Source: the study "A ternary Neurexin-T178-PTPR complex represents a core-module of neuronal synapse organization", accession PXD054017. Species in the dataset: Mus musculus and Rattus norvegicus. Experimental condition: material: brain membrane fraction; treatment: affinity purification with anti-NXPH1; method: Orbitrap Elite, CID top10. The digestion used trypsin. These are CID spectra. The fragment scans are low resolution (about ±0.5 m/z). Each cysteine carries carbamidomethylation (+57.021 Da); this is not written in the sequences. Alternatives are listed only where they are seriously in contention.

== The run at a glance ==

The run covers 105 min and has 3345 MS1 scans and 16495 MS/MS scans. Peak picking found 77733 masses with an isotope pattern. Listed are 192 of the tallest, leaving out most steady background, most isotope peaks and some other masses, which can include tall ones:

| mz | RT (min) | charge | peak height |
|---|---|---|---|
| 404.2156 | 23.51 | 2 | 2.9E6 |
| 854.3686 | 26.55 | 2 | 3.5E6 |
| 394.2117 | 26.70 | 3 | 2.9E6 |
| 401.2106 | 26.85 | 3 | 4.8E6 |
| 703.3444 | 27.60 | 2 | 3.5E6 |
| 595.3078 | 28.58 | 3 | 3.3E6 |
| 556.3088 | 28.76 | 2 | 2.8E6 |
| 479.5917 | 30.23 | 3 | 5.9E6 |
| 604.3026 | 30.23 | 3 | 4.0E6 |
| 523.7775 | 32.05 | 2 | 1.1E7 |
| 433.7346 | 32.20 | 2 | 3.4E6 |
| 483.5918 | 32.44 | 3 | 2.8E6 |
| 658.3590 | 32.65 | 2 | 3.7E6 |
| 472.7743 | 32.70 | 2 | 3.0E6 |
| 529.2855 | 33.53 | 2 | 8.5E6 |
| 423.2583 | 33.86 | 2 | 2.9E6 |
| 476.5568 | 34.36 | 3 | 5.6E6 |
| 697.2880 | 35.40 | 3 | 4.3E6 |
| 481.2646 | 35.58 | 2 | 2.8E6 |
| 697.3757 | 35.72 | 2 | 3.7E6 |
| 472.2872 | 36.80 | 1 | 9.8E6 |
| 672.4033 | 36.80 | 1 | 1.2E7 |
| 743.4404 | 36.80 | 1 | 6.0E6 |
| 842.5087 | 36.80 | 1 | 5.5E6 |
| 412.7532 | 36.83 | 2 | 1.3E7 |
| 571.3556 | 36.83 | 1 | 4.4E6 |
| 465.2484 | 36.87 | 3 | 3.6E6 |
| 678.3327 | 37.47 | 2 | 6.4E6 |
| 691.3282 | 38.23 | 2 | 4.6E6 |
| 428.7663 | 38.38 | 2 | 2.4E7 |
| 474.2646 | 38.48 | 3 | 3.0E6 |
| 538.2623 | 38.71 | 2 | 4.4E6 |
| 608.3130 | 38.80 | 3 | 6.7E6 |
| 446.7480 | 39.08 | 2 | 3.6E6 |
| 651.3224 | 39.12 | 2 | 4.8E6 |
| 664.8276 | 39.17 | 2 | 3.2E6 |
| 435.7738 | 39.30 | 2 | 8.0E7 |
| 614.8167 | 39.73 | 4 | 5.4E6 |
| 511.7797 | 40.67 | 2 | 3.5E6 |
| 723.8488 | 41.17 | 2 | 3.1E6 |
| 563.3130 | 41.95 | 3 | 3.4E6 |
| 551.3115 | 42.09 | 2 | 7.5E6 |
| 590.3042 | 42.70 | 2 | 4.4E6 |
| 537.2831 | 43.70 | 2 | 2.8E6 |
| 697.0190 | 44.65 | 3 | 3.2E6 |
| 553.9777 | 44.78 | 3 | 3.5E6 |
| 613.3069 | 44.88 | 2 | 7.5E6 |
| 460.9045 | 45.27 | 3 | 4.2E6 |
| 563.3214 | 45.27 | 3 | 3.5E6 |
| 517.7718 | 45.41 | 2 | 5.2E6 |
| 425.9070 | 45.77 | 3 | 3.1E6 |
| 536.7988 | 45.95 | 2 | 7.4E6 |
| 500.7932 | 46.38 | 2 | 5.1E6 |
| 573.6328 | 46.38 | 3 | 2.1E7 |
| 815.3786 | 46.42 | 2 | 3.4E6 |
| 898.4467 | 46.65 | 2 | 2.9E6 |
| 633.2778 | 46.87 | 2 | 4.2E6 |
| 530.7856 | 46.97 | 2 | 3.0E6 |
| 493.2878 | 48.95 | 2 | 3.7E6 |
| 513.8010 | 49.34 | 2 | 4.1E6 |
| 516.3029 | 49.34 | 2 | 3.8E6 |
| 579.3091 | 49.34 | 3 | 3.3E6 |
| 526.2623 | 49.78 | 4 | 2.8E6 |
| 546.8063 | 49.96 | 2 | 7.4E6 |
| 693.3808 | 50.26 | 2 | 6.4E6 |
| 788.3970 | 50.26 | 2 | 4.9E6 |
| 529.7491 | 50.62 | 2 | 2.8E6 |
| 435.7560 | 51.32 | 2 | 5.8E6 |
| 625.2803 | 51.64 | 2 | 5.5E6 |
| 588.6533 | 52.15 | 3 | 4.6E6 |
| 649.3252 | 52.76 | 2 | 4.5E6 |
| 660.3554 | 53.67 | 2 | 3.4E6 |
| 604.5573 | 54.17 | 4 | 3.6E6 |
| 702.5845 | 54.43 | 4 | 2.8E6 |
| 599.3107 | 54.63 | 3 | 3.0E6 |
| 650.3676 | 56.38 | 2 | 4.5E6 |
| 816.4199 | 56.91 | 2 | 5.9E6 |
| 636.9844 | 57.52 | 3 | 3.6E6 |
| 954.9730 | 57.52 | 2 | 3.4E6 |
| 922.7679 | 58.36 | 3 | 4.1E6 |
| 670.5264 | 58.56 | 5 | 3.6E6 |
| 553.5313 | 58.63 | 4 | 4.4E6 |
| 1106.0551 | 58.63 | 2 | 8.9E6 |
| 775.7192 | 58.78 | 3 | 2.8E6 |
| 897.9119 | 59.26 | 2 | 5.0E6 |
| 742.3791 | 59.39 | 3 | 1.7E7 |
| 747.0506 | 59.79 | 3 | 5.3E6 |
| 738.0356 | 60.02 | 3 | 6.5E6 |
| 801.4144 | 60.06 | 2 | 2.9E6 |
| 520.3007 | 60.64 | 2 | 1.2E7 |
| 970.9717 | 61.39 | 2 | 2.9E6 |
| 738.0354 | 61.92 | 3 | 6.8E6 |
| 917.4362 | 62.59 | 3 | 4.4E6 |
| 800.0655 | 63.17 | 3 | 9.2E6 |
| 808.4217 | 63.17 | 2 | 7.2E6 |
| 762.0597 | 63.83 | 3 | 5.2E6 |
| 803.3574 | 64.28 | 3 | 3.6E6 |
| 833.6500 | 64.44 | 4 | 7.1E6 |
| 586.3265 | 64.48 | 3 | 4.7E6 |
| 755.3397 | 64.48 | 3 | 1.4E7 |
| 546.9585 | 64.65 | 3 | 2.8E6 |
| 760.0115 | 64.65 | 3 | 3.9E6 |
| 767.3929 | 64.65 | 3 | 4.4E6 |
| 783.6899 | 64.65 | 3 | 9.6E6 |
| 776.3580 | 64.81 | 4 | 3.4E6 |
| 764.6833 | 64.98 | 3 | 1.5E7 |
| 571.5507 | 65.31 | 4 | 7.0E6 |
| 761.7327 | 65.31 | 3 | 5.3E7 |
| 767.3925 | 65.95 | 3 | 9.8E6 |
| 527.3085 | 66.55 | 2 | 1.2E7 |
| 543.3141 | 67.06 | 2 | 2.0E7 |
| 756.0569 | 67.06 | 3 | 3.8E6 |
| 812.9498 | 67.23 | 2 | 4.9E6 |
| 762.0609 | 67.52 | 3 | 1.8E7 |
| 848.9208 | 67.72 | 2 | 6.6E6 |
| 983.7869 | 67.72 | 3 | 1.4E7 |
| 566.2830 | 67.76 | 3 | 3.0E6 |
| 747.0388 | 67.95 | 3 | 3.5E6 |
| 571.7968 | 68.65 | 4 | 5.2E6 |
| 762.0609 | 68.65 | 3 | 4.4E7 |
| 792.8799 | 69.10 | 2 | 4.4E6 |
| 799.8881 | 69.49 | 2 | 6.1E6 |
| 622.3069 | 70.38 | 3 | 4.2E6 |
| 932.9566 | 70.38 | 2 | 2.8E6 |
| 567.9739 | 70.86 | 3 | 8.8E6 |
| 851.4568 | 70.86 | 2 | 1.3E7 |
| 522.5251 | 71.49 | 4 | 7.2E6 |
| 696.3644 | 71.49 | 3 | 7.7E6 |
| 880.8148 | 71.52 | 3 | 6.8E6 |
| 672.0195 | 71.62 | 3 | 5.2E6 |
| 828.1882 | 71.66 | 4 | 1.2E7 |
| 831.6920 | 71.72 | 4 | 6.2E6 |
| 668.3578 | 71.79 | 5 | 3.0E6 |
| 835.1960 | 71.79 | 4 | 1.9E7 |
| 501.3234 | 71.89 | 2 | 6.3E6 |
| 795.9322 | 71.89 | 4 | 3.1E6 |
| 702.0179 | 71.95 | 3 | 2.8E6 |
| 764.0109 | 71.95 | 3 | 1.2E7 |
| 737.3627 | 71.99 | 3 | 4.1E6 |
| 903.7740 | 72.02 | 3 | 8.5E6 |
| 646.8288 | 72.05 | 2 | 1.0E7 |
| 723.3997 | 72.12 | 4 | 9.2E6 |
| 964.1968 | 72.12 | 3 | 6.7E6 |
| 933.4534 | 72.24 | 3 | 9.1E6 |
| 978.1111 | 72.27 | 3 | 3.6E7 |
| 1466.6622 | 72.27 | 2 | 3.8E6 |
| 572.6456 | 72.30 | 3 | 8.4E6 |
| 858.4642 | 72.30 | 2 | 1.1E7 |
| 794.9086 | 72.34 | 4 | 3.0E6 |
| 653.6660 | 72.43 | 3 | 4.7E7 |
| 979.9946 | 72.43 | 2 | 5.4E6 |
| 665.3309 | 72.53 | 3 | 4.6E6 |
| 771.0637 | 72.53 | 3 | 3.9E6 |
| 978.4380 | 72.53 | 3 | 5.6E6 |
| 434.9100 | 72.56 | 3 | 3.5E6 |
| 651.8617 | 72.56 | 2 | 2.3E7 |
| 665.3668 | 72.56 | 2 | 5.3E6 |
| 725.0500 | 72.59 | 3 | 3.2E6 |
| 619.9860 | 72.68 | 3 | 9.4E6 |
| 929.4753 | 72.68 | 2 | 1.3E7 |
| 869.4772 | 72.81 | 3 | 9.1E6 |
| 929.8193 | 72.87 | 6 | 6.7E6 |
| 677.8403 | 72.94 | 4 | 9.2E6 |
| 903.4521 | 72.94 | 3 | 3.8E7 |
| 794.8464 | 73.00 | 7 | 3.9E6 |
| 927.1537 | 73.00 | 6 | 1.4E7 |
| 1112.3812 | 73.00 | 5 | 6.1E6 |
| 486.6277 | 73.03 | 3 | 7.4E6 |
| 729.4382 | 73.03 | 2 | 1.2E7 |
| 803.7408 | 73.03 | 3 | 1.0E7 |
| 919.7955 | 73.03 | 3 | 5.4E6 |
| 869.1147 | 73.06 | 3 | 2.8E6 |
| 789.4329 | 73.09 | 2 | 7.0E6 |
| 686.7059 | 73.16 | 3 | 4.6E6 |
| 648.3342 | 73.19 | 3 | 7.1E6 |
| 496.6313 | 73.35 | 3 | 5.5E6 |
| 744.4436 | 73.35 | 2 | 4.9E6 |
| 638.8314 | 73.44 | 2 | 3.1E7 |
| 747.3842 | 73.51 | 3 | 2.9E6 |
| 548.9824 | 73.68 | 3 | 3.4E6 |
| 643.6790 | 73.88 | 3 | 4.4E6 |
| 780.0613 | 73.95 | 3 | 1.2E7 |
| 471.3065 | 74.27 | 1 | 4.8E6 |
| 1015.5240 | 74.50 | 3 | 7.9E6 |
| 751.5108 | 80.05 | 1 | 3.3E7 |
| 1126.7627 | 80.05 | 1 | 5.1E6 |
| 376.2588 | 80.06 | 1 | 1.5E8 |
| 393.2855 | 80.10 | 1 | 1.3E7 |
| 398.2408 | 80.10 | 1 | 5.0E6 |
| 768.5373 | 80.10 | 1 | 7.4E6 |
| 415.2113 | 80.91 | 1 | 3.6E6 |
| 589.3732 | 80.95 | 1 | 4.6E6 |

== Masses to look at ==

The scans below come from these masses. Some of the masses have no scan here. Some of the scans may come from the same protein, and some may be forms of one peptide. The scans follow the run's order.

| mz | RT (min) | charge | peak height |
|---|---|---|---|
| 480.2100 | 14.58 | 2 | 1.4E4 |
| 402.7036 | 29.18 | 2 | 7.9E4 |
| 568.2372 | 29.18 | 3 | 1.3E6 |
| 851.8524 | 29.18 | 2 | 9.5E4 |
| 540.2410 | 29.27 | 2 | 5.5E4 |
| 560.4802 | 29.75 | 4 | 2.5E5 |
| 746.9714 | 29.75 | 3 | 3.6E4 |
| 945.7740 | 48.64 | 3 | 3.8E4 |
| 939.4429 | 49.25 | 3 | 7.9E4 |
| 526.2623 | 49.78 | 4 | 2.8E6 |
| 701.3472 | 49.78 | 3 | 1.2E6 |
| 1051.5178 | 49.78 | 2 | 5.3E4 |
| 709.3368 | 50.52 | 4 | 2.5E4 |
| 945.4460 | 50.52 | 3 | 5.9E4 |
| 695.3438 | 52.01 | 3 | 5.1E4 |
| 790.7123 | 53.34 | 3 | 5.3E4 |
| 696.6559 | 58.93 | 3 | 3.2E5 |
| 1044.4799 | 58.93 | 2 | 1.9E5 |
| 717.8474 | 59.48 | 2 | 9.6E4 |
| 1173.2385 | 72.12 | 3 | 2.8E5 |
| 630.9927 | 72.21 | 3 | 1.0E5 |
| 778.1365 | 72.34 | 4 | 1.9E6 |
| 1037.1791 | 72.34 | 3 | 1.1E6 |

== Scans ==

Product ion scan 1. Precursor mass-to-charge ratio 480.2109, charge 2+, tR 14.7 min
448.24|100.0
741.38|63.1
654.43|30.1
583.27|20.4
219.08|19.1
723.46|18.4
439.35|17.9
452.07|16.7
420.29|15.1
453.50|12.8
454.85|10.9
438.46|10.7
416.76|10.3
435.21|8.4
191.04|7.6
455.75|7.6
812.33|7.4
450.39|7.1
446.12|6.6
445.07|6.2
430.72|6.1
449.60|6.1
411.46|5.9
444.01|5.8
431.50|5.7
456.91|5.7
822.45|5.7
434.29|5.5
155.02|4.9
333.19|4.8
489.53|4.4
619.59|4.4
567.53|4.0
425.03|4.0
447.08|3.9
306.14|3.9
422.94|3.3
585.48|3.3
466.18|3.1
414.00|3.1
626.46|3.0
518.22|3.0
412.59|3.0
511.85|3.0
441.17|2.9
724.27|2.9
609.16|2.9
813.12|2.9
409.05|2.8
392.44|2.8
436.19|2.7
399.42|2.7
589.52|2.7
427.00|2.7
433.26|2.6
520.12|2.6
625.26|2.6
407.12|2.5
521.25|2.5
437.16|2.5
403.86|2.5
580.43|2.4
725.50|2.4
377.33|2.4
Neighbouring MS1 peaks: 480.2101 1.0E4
Matched peaks: 741.38 y7, 654.43 y6, 583.27 y5, 219.08 b2, 420.29 y4, 191.04 a2, 812.33 y8, 333.19 y3, 306.14 b3, 609.16 b6-18
Suggested sequence: M[Oxidation]ASAYSGEK
Confidence: 99%

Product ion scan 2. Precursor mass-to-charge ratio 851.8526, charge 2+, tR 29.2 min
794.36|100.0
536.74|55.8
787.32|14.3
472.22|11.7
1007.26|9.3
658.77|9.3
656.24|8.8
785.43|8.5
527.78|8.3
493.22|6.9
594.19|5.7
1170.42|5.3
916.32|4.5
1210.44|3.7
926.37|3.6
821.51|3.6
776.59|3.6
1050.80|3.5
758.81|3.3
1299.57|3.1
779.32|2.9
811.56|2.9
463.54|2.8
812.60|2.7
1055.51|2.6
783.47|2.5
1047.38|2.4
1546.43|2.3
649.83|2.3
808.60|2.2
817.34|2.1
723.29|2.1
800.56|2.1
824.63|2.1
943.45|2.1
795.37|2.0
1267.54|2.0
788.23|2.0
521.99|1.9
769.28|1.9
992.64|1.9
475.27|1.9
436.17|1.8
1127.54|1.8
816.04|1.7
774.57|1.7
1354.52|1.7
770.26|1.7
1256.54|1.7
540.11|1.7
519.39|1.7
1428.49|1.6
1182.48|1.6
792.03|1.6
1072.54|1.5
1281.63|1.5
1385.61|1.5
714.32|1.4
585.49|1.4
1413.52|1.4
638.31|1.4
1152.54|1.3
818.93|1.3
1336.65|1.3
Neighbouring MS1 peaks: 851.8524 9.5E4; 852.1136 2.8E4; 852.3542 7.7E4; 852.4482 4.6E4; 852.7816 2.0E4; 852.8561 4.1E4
Matched peaks: 794.36 y14^2, 536.74 y9^2, 787.32 y7, 472.22 y8^2, 658.77 y11^2, 656.24 y6, 785.43 y14-18^2, 527.78 y9-18^2, 493.22 y5, 594.19 y10^2, 1170.42 y10-17, 916.32 b8, 1210.44 b10, 926.37 y8-17, 758.81 y13^2, 1299.57 y11-17, 1055.51 y9-17, 1047.38 b9, 649.83 y11-18^2, 723.29 y12^2, 943.45 y8, 1267.54 b11, 788.23 y7 iso1, 436.17 y4, 1354.52 b12
Suggested sequence: DAAEEDERMYGSSSR
Confidence: 99%

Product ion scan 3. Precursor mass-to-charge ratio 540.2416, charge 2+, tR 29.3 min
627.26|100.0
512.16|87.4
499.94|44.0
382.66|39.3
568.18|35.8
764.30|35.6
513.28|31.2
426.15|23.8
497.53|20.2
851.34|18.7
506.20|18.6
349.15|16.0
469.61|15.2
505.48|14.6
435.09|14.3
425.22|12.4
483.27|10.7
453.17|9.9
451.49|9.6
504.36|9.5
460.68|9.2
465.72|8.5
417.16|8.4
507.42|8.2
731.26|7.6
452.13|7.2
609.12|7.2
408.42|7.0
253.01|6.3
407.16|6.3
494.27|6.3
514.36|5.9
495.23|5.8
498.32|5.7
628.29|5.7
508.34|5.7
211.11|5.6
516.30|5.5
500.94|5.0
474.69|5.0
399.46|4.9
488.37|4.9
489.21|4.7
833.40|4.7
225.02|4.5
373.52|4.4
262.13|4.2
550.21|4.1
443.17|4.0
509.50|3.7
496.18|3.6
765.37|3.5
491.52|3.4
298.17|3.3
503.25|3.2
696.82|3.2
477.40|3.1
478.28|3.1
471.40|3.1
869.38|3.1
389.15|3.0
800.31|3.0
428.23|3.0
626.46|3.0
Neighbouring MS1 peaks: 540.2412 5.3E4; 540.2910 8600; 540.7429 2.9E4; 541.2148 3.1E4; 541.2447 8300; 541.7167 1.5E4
Matched peaks: 627.26 y5, 512.16 y4, 382.66 y6^2, 568.18 b5, 764.30 y6, 513.28 y4 iso1, 426.15 y7^2, 851.34 y7, 349.15 y3, 469.61 y8^2, 435.09 b4-18, 425.22 a4, 453.17 b4, 460.68 y8-18^2, 417.16 y7-18^2, 731.26 b6, 494.27 y4-18, 628.29 y5 iso1, 211.11 b2-18, 833.40 y7-18, 262.13 y2, 550.21 b5-18, 765.37 y6 iso1, 298.17 b3-18, 800.31 b7-18
Suggested sequence: [Formyl]-LSSHDYSSR
Confidence: 90%

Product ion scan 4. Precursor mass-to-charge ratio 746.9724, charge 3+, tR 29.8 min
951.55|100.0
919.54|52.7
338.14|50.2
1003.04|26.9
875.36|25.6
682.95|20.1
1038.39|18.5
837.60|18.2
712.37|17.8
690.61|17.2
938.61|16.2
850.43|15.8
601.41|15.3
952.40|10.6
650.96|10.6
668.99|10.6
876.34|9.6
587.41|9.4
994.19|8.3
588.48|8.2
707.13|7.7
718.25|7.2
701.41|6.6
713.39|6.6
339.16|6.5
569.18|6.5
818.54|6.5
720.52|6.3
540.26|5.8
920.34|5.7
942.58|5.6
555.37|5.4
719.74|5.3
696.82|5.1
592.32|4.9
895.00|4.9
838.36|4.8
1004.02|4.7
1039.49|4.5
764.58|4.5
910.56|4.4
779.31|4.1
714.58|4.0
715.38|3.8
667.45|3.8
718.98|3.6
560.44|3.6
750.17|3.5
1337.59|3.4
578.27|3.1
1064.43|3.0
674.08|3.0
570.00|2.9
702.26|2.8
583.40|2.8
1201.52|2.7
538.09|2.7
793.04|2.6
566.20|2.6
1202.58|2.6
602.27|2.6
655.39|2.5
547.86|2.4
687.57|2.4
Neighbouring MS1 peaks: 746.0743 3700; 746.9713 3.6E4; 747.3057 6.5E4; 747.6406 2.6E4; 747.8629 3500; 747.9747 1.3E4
Matched peaks: 951.55 b17^2, 338.14 y2, 1003.04 y17^2, 875.36 y7, 682.95 b12^2, 1038.39 y8, 837.60 y14^2, 712.37 y6, 938.61 y16^2, 850.43 b15^2, 601.41 b11^2, 668.99 y17^3, 713.39 y6 iso1, 540.26 y4, 895.00 y15^2, 1039.49 y8 iso1, 779.31 b7, 1064.43 b10, 1201.52 b11, 793.04 b14^2, 566.20 b5, 655.39 y5
Suggested sequence: SM[Oxidation]ESN[Deamidated]GRPSTHYYGDSDYR
Confidence: 98%

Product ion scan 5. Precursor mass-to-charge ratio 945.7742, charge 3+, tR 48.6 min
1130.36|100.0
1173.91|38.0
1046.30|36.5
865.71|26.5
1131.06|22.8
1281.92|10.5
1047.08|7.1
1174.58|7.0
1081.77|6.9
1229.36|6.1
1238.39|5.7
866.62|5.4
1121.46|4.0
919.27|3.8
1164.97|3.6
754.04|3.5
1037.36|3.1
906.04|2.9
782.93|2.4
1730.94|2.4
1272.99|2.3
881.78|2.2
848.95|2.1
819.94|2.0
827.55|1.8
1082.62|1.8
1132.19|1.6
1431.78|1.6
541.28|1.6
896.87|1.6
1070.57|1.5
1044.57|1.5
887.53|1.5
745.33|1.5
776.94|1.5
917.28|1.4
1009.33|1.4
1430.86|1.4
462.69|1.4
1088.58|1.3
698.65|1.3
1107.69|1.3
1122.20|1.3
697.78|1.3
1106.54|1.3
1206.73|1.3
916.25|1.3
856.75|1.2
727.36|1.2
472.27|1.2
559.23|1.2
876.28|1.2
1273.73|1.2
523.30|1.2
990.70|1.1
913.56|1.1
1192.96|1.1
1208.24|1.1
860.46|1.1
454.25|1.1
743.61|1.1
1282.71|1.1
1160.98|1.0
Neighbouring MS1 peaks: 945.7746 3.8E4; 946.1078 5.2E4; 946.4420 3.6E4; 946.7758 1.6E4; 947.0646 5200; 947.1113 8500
Matched peaks: 1130.36 y20^2, 1173.91 y21^2, 1046.30 y18^2, 865.71 y15^2, 1281.92 y23^2, 1238.39 y22^2, 1121.46 y20-18^2, 1164.97 y21-18^2, 754.04 y20^3, 1730.94 y15
Suggested sequence: SSVSQSPAPTYPSDSHYTSLEQN[Deamidated]VPR
Confidence: 65%
Competing matches: SSVSQSPAPTYPSDSHYTSLEQ[Deamidated]NVPR (prob. 25%); SSVSQ[Deamidated]SPAPTYPSDSHYTSLEQNVPR (prob. 5%)

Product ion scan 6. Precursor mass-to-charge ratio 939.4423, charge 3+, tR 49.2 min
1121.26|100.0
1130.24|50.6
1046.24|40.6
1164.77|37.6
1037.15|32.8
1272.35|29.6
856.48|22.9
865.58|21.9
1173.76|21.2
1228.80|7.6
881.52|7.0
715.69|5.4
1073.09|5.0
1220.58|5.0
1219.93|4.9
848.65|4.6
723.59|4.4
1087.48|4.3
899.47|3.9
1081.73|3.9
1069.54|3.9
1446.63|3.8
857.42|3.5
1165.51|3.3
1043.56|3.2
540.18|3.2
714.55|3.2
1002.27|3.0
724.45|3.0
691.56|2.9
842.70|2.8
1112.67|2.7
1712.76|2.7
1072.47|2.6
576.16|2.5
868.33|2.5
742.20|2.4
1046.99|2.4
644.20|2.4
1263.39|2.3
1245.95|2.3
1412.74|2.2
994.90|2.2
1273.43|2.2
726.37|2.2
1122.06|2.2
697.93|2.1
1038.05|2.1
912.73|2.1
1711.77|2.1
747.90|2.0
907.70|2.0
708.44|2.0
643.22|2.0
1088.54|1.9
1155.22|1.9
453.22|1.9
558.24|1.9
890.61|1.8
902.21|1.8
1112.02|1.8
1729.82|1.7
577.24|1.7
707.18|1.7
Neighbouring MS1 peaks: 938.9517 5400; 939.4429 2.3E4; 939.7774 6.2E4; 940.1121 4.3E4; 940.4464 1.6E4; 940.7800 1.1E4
Matched peaks: 1121.26 y20-18^2, 1130.24 y20^2, 1046.24 y18^2, 1164.77 y21-18^2, 1037.15 y18-18^2, 1272.35 y23^2, 856.48 y15-18^2, 865.58 y15^2, 1173.76 y21^2, 1087.48 b11, 1081.73 y19^2, 1069.54 b11-18, 1043.56 y9, 540.18 b6-18, 1712.76 y15-17, 742.20 y6, 1412.74 y12-18, 726.37 b8, 1711.77 y15-18, 1088.54 b11 iso1, 558.24 b6, 1729.82 y15
Suggested sequence: SSVS[Dehydrated]QSPAPTYPSDSHYTSLEQNVPR
Confidence: 15%
Competing matches: SSVSQS[Dehydrated]PAPTYPSDSHYTSLEQNVPR (prob. 10%)

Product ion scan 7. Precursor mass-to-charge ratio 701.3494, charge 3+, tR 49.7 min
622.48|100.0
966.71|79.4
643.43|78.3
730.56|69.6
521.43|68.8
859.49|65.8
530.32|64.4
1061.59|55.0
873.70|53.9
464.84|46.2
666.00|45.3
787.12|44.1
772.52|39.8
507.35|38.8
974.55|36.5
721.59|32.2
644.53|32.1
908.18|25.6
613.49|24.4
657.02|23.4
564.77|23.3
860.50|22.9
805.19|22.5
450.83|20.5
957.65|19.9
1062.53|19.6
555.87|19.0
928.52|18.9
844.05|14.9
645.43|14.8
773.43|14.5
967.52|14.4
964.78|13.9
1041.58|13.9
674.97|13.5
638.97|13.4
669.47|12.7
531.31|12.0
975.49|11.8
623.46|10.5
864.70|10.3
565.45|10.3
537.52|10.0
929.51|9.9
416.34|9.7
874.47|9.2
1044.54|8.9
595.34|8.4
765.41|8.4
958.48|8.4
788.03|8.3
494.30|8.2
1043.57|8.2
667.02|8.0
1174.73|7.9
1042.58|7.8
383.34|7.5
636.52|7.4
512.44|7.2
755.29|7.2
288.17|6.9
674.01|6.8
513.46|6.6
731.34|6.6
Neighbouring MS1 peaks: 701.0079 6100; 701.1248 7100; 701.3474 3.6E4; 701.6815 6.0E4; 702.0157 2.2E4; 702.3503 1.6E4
Matched peaks: 622.48 b11^2, 966.71 y16^2, 643.43 y5, 730.56 b13^2, 521.43 b9^2, 859.49 y7, 530.32 y4, 1061.59 y9, 873.70 y14^2, 464.84 b8^2, 666.00 b12^2, 787.12 b14^2, 772.52 y6, 974.55 y8, 721.59 b13-18^2, 644.53 y5 iso1, 908.18 b16^2, 613.49 b11-18^2, 657.02 b12-18^2, 564.77 b10^2, 860.50 y7 iso1, 805.19 y13^2, 1062.53 y9 iso1, 555.87 b10-18^2, 928.52 b8, 844.05 b15^2, 773.43 y6 iso1, 964.78 b17^2, 1041.58 b9, 669.47 y11^2, 975.49 y8 iso1, 929.51 b8 iso1, 416.34 y3, 1044.54 y9-17, 765.41 b7, 494.30 b5, 1043.57 y9-18, 1174.73 y10, 1042.58 b9 iso1, 383.34 b7^2, 288.17 y2
Suggested sequence: GLGEHRDYLSDSELNQLR
Confidence: 99%

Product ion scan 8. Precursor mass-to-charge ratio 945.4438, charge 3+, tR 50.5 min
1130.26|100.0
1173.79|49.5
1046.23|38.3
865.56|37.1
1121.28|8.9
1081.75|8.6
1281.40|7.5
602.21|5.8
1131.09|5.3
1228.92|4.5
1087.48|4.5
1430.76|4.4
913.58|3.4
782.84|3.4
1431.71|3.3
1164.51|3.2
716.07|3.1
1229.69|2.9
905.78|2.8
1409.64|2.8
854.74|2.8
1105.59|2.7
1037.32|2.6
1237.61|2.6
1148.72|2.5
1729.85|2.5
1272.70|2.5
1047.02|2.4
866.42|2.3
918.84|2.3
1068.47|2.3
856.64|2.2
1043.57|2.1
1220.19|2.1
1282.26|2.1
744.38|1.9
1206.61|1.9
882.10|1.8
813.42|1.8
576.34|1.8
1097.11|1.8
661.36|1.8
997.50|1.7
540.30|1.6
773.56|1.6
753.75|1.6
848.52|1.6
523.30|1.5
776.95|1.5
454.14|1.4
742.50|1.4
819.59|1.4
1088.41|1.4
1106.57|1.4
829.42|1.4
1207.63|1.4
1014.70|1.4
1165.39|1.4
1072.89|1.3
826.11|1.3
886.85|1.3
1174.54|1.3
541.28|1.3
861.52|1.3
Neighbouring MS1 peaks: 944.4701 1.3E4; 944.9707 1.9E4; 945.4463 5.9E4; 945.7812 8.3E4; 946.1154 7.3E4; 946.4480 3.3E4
Matched peaks: 1130.26 y20^2, 1173.79 y21^2, 1046.23 y18^2, 865.56 y15^2, 1121.28 y20-18^2, 1081.75 y19^2, 1281.40 y23^2, 1087.48 b11-18, 1430.76 y12, 782.84 y21^3, 1431.71 y12 iso1, 1164.51 y21-18^2, 854.74 y23^3, 1105.59 b11, 1237.61 y22^2, 1729.85 y15, 856.64 y15-18^2, 1043.57 y9, 1088.41 b11-18 iso1, 1106.57 b11 iso1
Suggested sequence: SSVSQSPAPTYPSDSHYTSLEQNVPR
Confidence: 99%

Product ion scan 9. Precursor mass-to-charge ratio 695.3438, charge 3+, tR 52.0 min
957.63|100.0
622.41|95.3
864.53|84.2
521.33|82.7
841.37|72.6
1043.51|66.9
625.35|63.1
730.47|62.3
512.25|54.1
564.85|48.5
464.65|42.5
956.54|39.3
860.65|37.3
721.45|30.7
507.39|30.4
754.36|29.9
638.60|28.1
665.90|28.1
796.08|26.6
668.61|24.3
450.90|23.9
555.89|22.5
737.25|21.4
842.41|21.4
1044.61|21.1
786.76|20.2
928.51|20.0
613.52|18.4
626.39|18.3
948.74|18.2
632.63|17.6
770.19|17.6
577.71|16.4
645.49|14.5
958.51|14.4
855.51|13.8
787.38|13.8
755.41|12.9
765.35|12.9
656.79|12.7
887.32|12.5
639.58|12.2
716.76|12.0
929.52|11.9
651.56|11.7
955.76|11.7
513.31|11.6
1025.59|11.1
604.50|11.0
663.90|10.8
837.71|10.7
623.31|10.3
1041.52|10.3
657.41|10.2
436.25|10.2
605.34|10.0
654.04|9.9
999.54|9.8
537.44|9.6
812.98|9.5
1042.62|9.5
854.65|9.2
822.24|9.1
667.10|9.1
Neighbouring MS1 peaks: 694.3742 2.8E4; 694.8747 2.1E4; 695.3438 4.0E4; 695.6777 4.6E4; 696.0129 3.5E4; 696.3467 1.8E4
Matched peaks: none made
Suggested sequence: unknown

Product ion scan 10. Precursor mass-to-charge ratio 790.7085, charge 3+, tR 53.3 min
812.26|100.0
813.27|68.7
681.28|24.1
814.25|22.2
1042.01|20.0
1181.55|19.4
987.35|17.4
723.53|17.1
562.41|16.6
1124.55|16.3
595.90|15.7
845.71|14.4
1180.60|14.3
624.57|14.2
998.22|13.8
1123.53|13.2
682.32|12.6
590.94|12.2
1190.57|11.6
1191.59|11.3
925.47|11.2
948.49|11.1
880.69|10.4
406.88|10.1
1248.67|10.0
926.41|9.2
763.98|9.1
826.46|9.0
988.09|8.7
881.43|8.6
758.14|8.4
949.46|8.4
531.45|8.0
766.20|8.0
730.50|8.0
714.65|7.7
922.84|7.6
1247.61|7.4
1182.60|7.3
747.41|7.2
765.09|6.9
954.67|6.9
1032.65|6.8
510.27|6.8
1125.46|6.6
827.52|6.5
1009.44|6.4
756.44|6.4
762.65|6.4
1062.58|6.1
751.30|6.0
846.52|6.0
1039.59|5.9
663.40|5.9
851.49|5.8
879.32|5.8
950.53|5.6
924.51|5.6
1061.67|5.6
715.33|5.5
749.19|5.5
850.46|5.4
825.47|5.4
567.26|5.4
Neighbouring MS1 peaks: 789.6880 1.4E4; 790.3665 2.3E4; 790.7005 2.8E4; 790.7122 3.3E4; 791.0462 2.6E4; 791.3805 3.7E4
Matched peaks: 812.26 y6, 681.28 b7, 987.35 y18^2, 723.53 b15^2, 562.41 y9^2, 595.90 b12^2, 845.71 y15^2, 1180.60 y10, 624.57 b13^2, 1123.53 y9, 682.32 b7 iso1, 590.94 y10^2, 1190.57 b12, 925.47 y7, 948.49 b10, 406.88 y6^2, 949.46 b10 iso1, 531.45 b11^2, 1247.61 b13, 1009.44 y8-17, 663.40 b7-18, 1061.67 b11, 715.33 y5
Suggested sequence: PGKDPGEPAVLEGPTLPCCYGR
Confidence: 90%

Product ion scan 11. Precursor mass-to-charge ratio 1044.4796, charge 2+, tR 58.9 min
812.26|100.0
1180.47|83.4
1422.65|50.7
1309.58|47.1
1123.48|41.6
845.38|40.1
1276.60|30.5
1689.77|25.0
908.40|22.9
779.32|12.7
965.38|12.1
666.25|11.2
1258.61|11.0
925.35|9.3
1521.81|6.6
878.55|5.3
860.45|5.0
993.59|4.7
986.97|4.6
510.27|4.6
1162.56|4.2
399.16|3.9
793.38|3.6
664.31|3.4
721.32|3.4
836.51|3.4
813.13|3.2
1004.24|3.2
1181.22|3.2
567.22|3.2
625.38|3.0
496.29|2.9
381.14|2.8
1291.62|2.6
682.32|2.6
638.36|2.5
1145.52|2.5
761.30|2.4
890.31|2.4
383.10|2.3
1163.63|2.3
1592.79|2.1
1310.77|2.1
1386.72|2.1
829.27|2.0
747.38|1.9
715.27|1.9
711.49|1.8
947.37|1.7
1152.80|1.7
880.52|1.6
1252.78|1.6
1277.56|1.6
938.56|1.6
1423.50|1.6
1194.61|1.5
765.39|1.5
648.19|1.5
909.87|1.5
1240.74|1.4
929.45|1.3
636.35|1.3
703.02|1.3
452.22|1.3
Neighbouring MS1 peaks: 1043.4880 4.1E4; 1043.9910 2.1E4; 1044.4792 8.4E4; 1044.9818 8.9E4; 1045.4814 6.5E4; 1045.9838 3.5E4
Compared with scan 10, this peptide measures about 282.16 Da lighter. Shared peaks include that scan's y5, y6, y7, y9, y10, y15^2 and y18^2. Shifted by that mass: that scan's b7 to 399.16 (b4 here), b10 to 666.25 (b7 here), b11 to 779.32 (b8 here), b12 to 908.40 (b9 here), b13 to 965.38 (b10 here).
Matched peaks: 812.26 y6, 1180.47 y10, 1422.65 y12, 1309.58 y11, 1123.48 y9, 845.38 y15^2, 1276.60 b13, 1689.77 y15, 908.40 b9, 779.32 b8, 965.38 b10, 666.25 b7, 1258.61 b13-18, 925.35 y7, 1521.81 y13, 986.97 y18^2, 1162.56 y10-18, 399.16 b4, 836.51 y15-18^2, 813.13 y6 iso1, 567.22 b6, 496.29 b5, 381.14 b4-18, 1291.62 y11-18, 638.36 a7, 1145.52 b12-18, 890.31 b9-18, 1592.79 y14, 1310.77 y11 iso1, 715.27 y5, 947.37 b10-18, 1277.56 b13 iso1, 1423.50 y12 iso1
Suggested sequence: DPGEPAVLEGPTLPCCYGR
Confidence: 99%

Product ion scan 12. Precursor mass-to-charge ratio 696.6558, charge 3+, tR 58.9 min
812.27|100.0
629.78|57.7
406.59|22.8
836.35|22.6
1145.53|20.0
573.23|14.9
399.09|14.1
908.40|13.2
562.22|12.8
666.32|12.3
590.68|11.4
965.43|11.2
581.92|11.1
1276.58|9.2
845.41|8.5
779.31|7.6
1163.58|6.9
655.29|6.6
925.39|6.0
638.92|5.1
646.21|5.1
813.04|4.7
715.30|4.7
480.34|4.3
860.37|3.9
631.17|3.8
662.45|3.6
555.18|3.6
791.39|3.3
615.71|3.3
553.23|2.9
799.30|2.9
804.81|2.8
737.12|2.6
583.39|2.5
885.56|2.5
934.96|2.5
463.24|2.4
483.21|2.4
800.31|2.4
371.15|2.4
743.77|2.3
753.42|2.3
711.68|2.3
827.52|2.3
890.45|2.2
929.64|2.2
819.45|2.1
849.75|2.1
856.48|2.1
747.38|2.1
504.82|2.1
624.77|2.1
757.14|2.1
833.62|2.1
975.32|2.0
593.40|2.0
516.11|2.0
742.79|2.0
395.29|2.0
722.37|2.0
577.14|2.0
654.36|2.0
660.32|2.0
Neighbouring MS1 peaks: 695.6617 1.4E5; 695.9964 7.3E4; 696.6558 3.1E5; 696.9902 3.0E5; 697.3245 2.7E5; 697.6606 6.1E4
The same neutral mass as scan 11, at another charge and at about the same time. The peaks in common include that scan's b8, b9, b10, b13, y5, y6, y7 and y15^2.
Matched peaks: 812.27 y6, 629.78 b13-18^2, 406.59 y6^2, 836.35 y15-18^2, 1145.53 b12-18, 573.23 b12-18^2, 399.09 b4, 908.40 b9, 562.22 y9^2, 666.32 b7, 590.68 y10^2, 965.43 b10, 581.92 y10-18^2, 1276.58 b13, 845.41 y15^2, 779.31 b8, 1163.58 b12, 655.29 y11^2, 925.39 y7, 638.92 b13^2, 715.30 y5, 555.18 y4, 463.24 y7^2, 483.21 b10^2, 371.15 a4
Suggested sequence: DPGEPAVLEGPTLPCCYGR
Confidence: 99%

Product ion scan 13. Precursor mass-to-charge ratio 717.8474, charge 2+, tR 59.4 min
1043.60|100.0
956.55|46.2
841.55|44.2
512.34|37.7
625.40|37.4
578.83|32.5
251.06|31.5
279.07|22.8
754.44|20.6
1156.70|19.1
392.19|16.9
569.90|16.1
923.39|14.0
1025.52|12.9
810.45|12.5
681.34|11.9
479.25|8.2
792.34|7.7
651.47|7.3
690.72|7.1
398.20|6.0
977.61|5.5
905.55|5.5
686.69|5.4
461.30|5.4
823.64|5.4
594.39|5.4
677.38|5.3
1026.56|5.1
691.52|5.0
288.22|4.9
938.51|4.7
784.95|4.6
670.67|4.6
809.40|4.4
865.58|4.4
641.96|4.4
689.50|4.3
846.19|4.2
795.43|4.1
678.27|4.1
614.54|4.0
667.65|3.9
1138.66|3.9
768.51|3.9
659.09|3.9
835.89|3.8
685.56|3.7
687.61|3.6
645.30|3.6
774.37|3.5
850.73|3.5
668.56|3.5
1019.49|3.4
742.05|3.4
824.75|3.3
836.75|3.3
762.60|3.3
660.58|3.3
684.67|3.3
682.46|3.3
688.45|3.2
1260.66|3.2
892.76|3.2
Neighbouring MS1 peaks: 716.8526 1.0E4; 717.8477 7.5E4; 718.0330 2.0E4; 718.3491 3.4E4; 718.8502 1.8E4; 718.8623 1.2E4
Matched peaks: none made
Suggested sequence: no peptide assigned

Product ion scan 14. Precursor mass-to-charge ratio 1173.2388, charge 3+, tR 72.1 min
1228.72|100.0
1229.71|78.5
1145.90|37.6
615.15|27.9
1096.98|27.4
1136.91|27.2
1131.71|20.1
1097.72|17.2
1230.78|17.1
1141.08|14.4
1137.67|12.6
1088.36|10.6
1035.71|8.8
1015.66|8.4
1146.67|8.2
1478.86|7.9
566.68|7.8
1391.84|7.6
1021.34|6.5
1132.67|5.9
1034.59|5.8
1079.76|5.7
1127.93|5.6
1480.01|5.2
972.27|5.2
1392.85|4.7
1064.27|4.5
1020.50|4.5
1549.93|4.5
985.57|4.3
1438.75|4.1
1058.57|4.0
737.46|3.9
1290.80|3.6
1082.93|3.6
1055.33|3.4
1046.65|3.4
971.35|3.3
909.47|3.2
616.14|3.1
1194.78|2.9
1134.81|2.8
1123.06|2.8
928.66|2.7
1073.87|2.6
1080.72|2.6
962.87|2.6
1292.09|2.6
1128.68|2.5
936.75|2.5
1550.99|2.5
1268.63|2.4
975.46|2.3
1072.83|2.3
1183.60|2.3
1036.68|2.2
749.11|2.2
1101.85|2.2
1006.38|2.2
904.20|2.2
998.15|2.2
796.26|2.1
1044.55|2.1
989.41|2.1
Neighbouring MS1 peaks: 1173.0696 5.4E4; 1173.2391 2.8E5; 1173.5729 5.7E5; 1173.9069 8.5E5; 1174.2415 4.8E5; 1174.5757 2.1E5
Matched peaks: 1228.72 y12, 1229.71 y12 iso1, 1145.90 b20^2, 615.15 y12^2, 1096.98 b20-98^2, 1136.91 b20-18^2, 1131.71 y11, 1478.86 y14, 1391.84 y13, 1132.67 y11 iso1, 1034.59 y10, 1480.01 y14 iso1, 1392.85 y13 iso1, 1549.93 y15, 737.46 y7, 928.66 b16^2, 1550.99 y15 iso1, 1268.63 y24^2
Suggested sequence: ISKFS[Phospho]PIEEAKDVESDLASYPPPTVSSSLTSR
Confidence: 60%
Competing matches: IS[Phospho]KFSPIEEAKDVESDLASYPPPTVSSSLTSR (prob. 15%)

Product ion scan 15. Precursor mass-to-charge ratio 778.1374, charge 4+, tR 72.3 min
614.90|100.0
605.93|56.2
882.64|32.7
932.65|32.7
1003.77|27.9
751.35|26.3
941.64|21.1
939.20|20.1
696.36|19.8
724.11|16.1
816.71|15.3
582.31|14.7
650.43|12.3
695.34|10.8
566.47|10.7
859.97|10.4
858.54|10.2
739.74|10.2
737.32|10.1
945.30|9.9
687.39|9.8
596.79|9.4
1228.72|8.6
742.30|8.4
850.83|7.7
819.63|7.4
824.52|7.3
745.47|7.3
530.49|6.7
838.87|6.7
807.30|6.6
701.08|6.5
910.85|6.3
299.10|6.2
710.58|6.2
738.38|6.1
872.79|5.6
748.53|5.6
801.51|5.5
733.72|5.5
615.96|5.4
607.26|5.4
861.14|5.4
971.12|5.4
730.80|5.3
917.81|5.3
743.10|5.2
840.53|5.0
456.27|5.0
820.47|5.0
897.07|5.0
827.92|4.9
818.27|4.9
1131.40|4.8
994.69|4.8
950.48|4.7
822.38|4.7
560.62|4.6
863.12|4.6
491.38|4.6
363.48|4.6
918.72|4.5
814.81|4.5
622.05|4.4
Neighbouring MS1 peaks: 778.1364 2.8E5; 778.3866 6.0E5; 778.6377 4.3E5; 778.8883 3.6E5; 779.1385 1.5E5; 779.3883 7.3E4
Matched peaks: 614.90 y12^2, 932.65 b17-18^2 or y18^2, 941.64 b17^2, 696.36 y13^2, 816.71 b15^2, 650.43 y6, 566.47 y11^2, 859.97 b16^2, 739.74 y14^2, 737.32 y7, 1228.72 y12, 738.38 y7 iso1
Suggested sequence: FSPIEEAKDVESDLASYPPPTVSSSLTSR
Confidence: 90%

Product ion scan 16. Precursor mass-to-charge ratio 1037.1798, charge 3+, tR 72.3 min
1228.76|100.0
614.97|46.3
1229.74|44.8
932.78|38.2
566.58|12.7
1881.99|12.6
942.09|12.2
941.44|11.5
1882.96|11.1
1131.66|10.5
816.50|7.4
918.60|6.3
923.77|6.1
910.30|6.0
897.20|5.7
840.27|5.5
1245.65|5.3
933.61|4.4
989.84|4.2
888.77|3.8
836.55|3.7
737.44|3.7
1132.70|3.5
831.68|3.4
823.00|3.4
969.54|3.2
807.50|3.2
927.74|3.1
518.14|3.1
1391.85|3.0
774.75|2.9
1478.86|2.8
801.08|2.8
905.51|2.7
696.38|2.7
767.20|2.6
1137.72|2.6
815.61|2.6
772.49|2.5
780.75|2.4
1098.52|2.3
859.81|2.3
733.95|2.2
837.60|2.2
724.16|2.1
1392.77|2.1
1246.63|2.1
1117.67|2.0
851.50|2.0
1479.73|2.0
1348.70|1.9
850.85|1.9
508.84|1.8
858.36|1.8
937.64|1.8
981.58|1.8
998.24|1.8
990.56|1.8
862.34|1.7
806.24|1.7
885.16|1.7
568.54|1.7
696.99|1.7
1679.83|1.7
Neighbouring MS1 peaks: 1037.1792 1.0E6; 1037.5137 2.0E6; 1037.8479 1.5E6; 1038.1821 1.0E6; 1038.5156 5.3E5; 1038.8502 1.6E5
Same neutral mass as scan 15, in a different charge state and at about the same time. Shared peaks include scan 15's b15^2, b17^2, y7, y11^2, y12, y12^2 and y13^2.
Matched peaks: 1228.76 y12, 614.97 y12^2, 1229.74 y12 iso1, 932.78 y18^2 or b17-18^2, 566.58 y11^2, 1881.99 b17, 941.44 b17^2, 1882.96 b17 iso1, 1131.66 y11, 816.50 b15^2, 1245.65 b11, 836.55 y8, 737.44 y7, 1132.70 y11 iso1, 823.00 y16-18^2, 807.50 b15-18^2, 1391.85 y13, 1478.86 y14, 696.38 y13^2, 1137.72 b21^2, 1098.52 b10-18, 837.60 y8 iso1, 1392.77 y13 iso1, 1246.63 b11 iso1, 1479.73 y14 iso1
Suggested sequence: FSPIEEAKDVESDLASYPPPTVSSSLTSR
Confidence: 90%

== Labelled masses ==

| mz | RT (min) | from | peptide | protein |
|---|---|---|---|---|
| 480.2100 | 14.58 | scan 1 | M[Oxidation]ASAYSGEK | Bsn |
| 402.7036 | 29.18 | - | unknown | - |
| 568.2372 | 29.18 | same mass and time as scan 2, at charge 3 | DAAEEDERMYGSSSR | Bsn |
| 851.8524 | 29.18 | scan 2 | DAAEEDERMYGSSSR | Bsn |
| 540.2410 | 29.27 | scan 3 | [Formyl]-LSSHDYSSR | Bsn |
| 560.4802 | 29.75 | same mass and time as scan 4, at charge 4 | SM[Oxidation]ESN[Deamidated]GRPSTHYYGDSDYR | Bsn |
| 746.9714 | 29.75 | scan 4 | SM[Oxidation]ESN[Deamidated]GRPSTHYYGDSDYR | Bsn |
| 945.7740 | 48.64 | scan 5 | SSVSQSPAPTYPSDSHYTSLEQN[Deamidated]VPR (site uncertain) | Bsn |
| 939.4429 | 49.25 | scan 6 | SSVS[Dehydrated]QSPAPTYPSDSHYTSLEQNVPR (only a guess) | Bsn, if the peptide is right |
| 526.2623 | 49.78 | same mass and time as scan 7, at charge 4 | GLGEHRDYLSDSELNQLR | Bsn |
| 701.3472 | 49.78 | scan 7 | GLGEHRDYLSDSELNQLR | Bsn |
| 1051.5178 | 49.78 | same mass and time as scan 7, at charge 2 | GLGEHRDYLSDSELNQLR | Bsn |
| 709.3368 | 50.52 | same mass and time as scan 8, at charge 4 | SSVSQSPAPTYPSDSHYTSLEQNVPR | Bsn |
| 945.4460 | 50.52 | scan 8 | SSVSQSPAPTYPSDSHYTSLEQNVPR | Bsn |
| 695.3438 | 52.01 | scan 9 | unknown | - |
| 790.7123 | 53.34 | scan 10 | PGKDPGEPAVLEGPTLPCCYGR | Bsn |
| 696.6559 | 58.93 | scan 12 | DPGEPAVLEGPTLPCCYGR | Bsn |
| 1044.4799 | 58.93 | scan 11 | DPGEPAVLEGPTLPCCYGR | Bsn |
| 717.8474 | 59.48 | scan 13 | unknown | - |
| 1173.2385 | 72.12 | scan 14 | ISKFS[Phospho]PIEEAKDVESDLASYPPPTVSSSLTSR (uncertain) | Bsn, if the peptide is right |
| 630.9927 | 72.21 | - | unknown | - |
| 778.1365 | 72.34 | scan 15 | FSPIEEAKDVESDLASYPPPTVSSSLTSR | Bsn |
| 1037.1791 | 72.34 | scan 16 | FSPIEEAKDVESDLASYPPPTVSSSLTSR | Bsn |

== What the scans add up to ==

- Scans 1, 2, 3, 4, 5, 7, 8, 10, 11, 12, 15 and 16: 9 peptides of Protein bassoon (Bsn, O88737). These scans cover residues 3013-3030, 3213-3238, 3275-3296, 3317-3335, 3381-3409, 3438-3452 and 3455-3472 of its 3942 residues. Scans 6 and 14 may belong here too.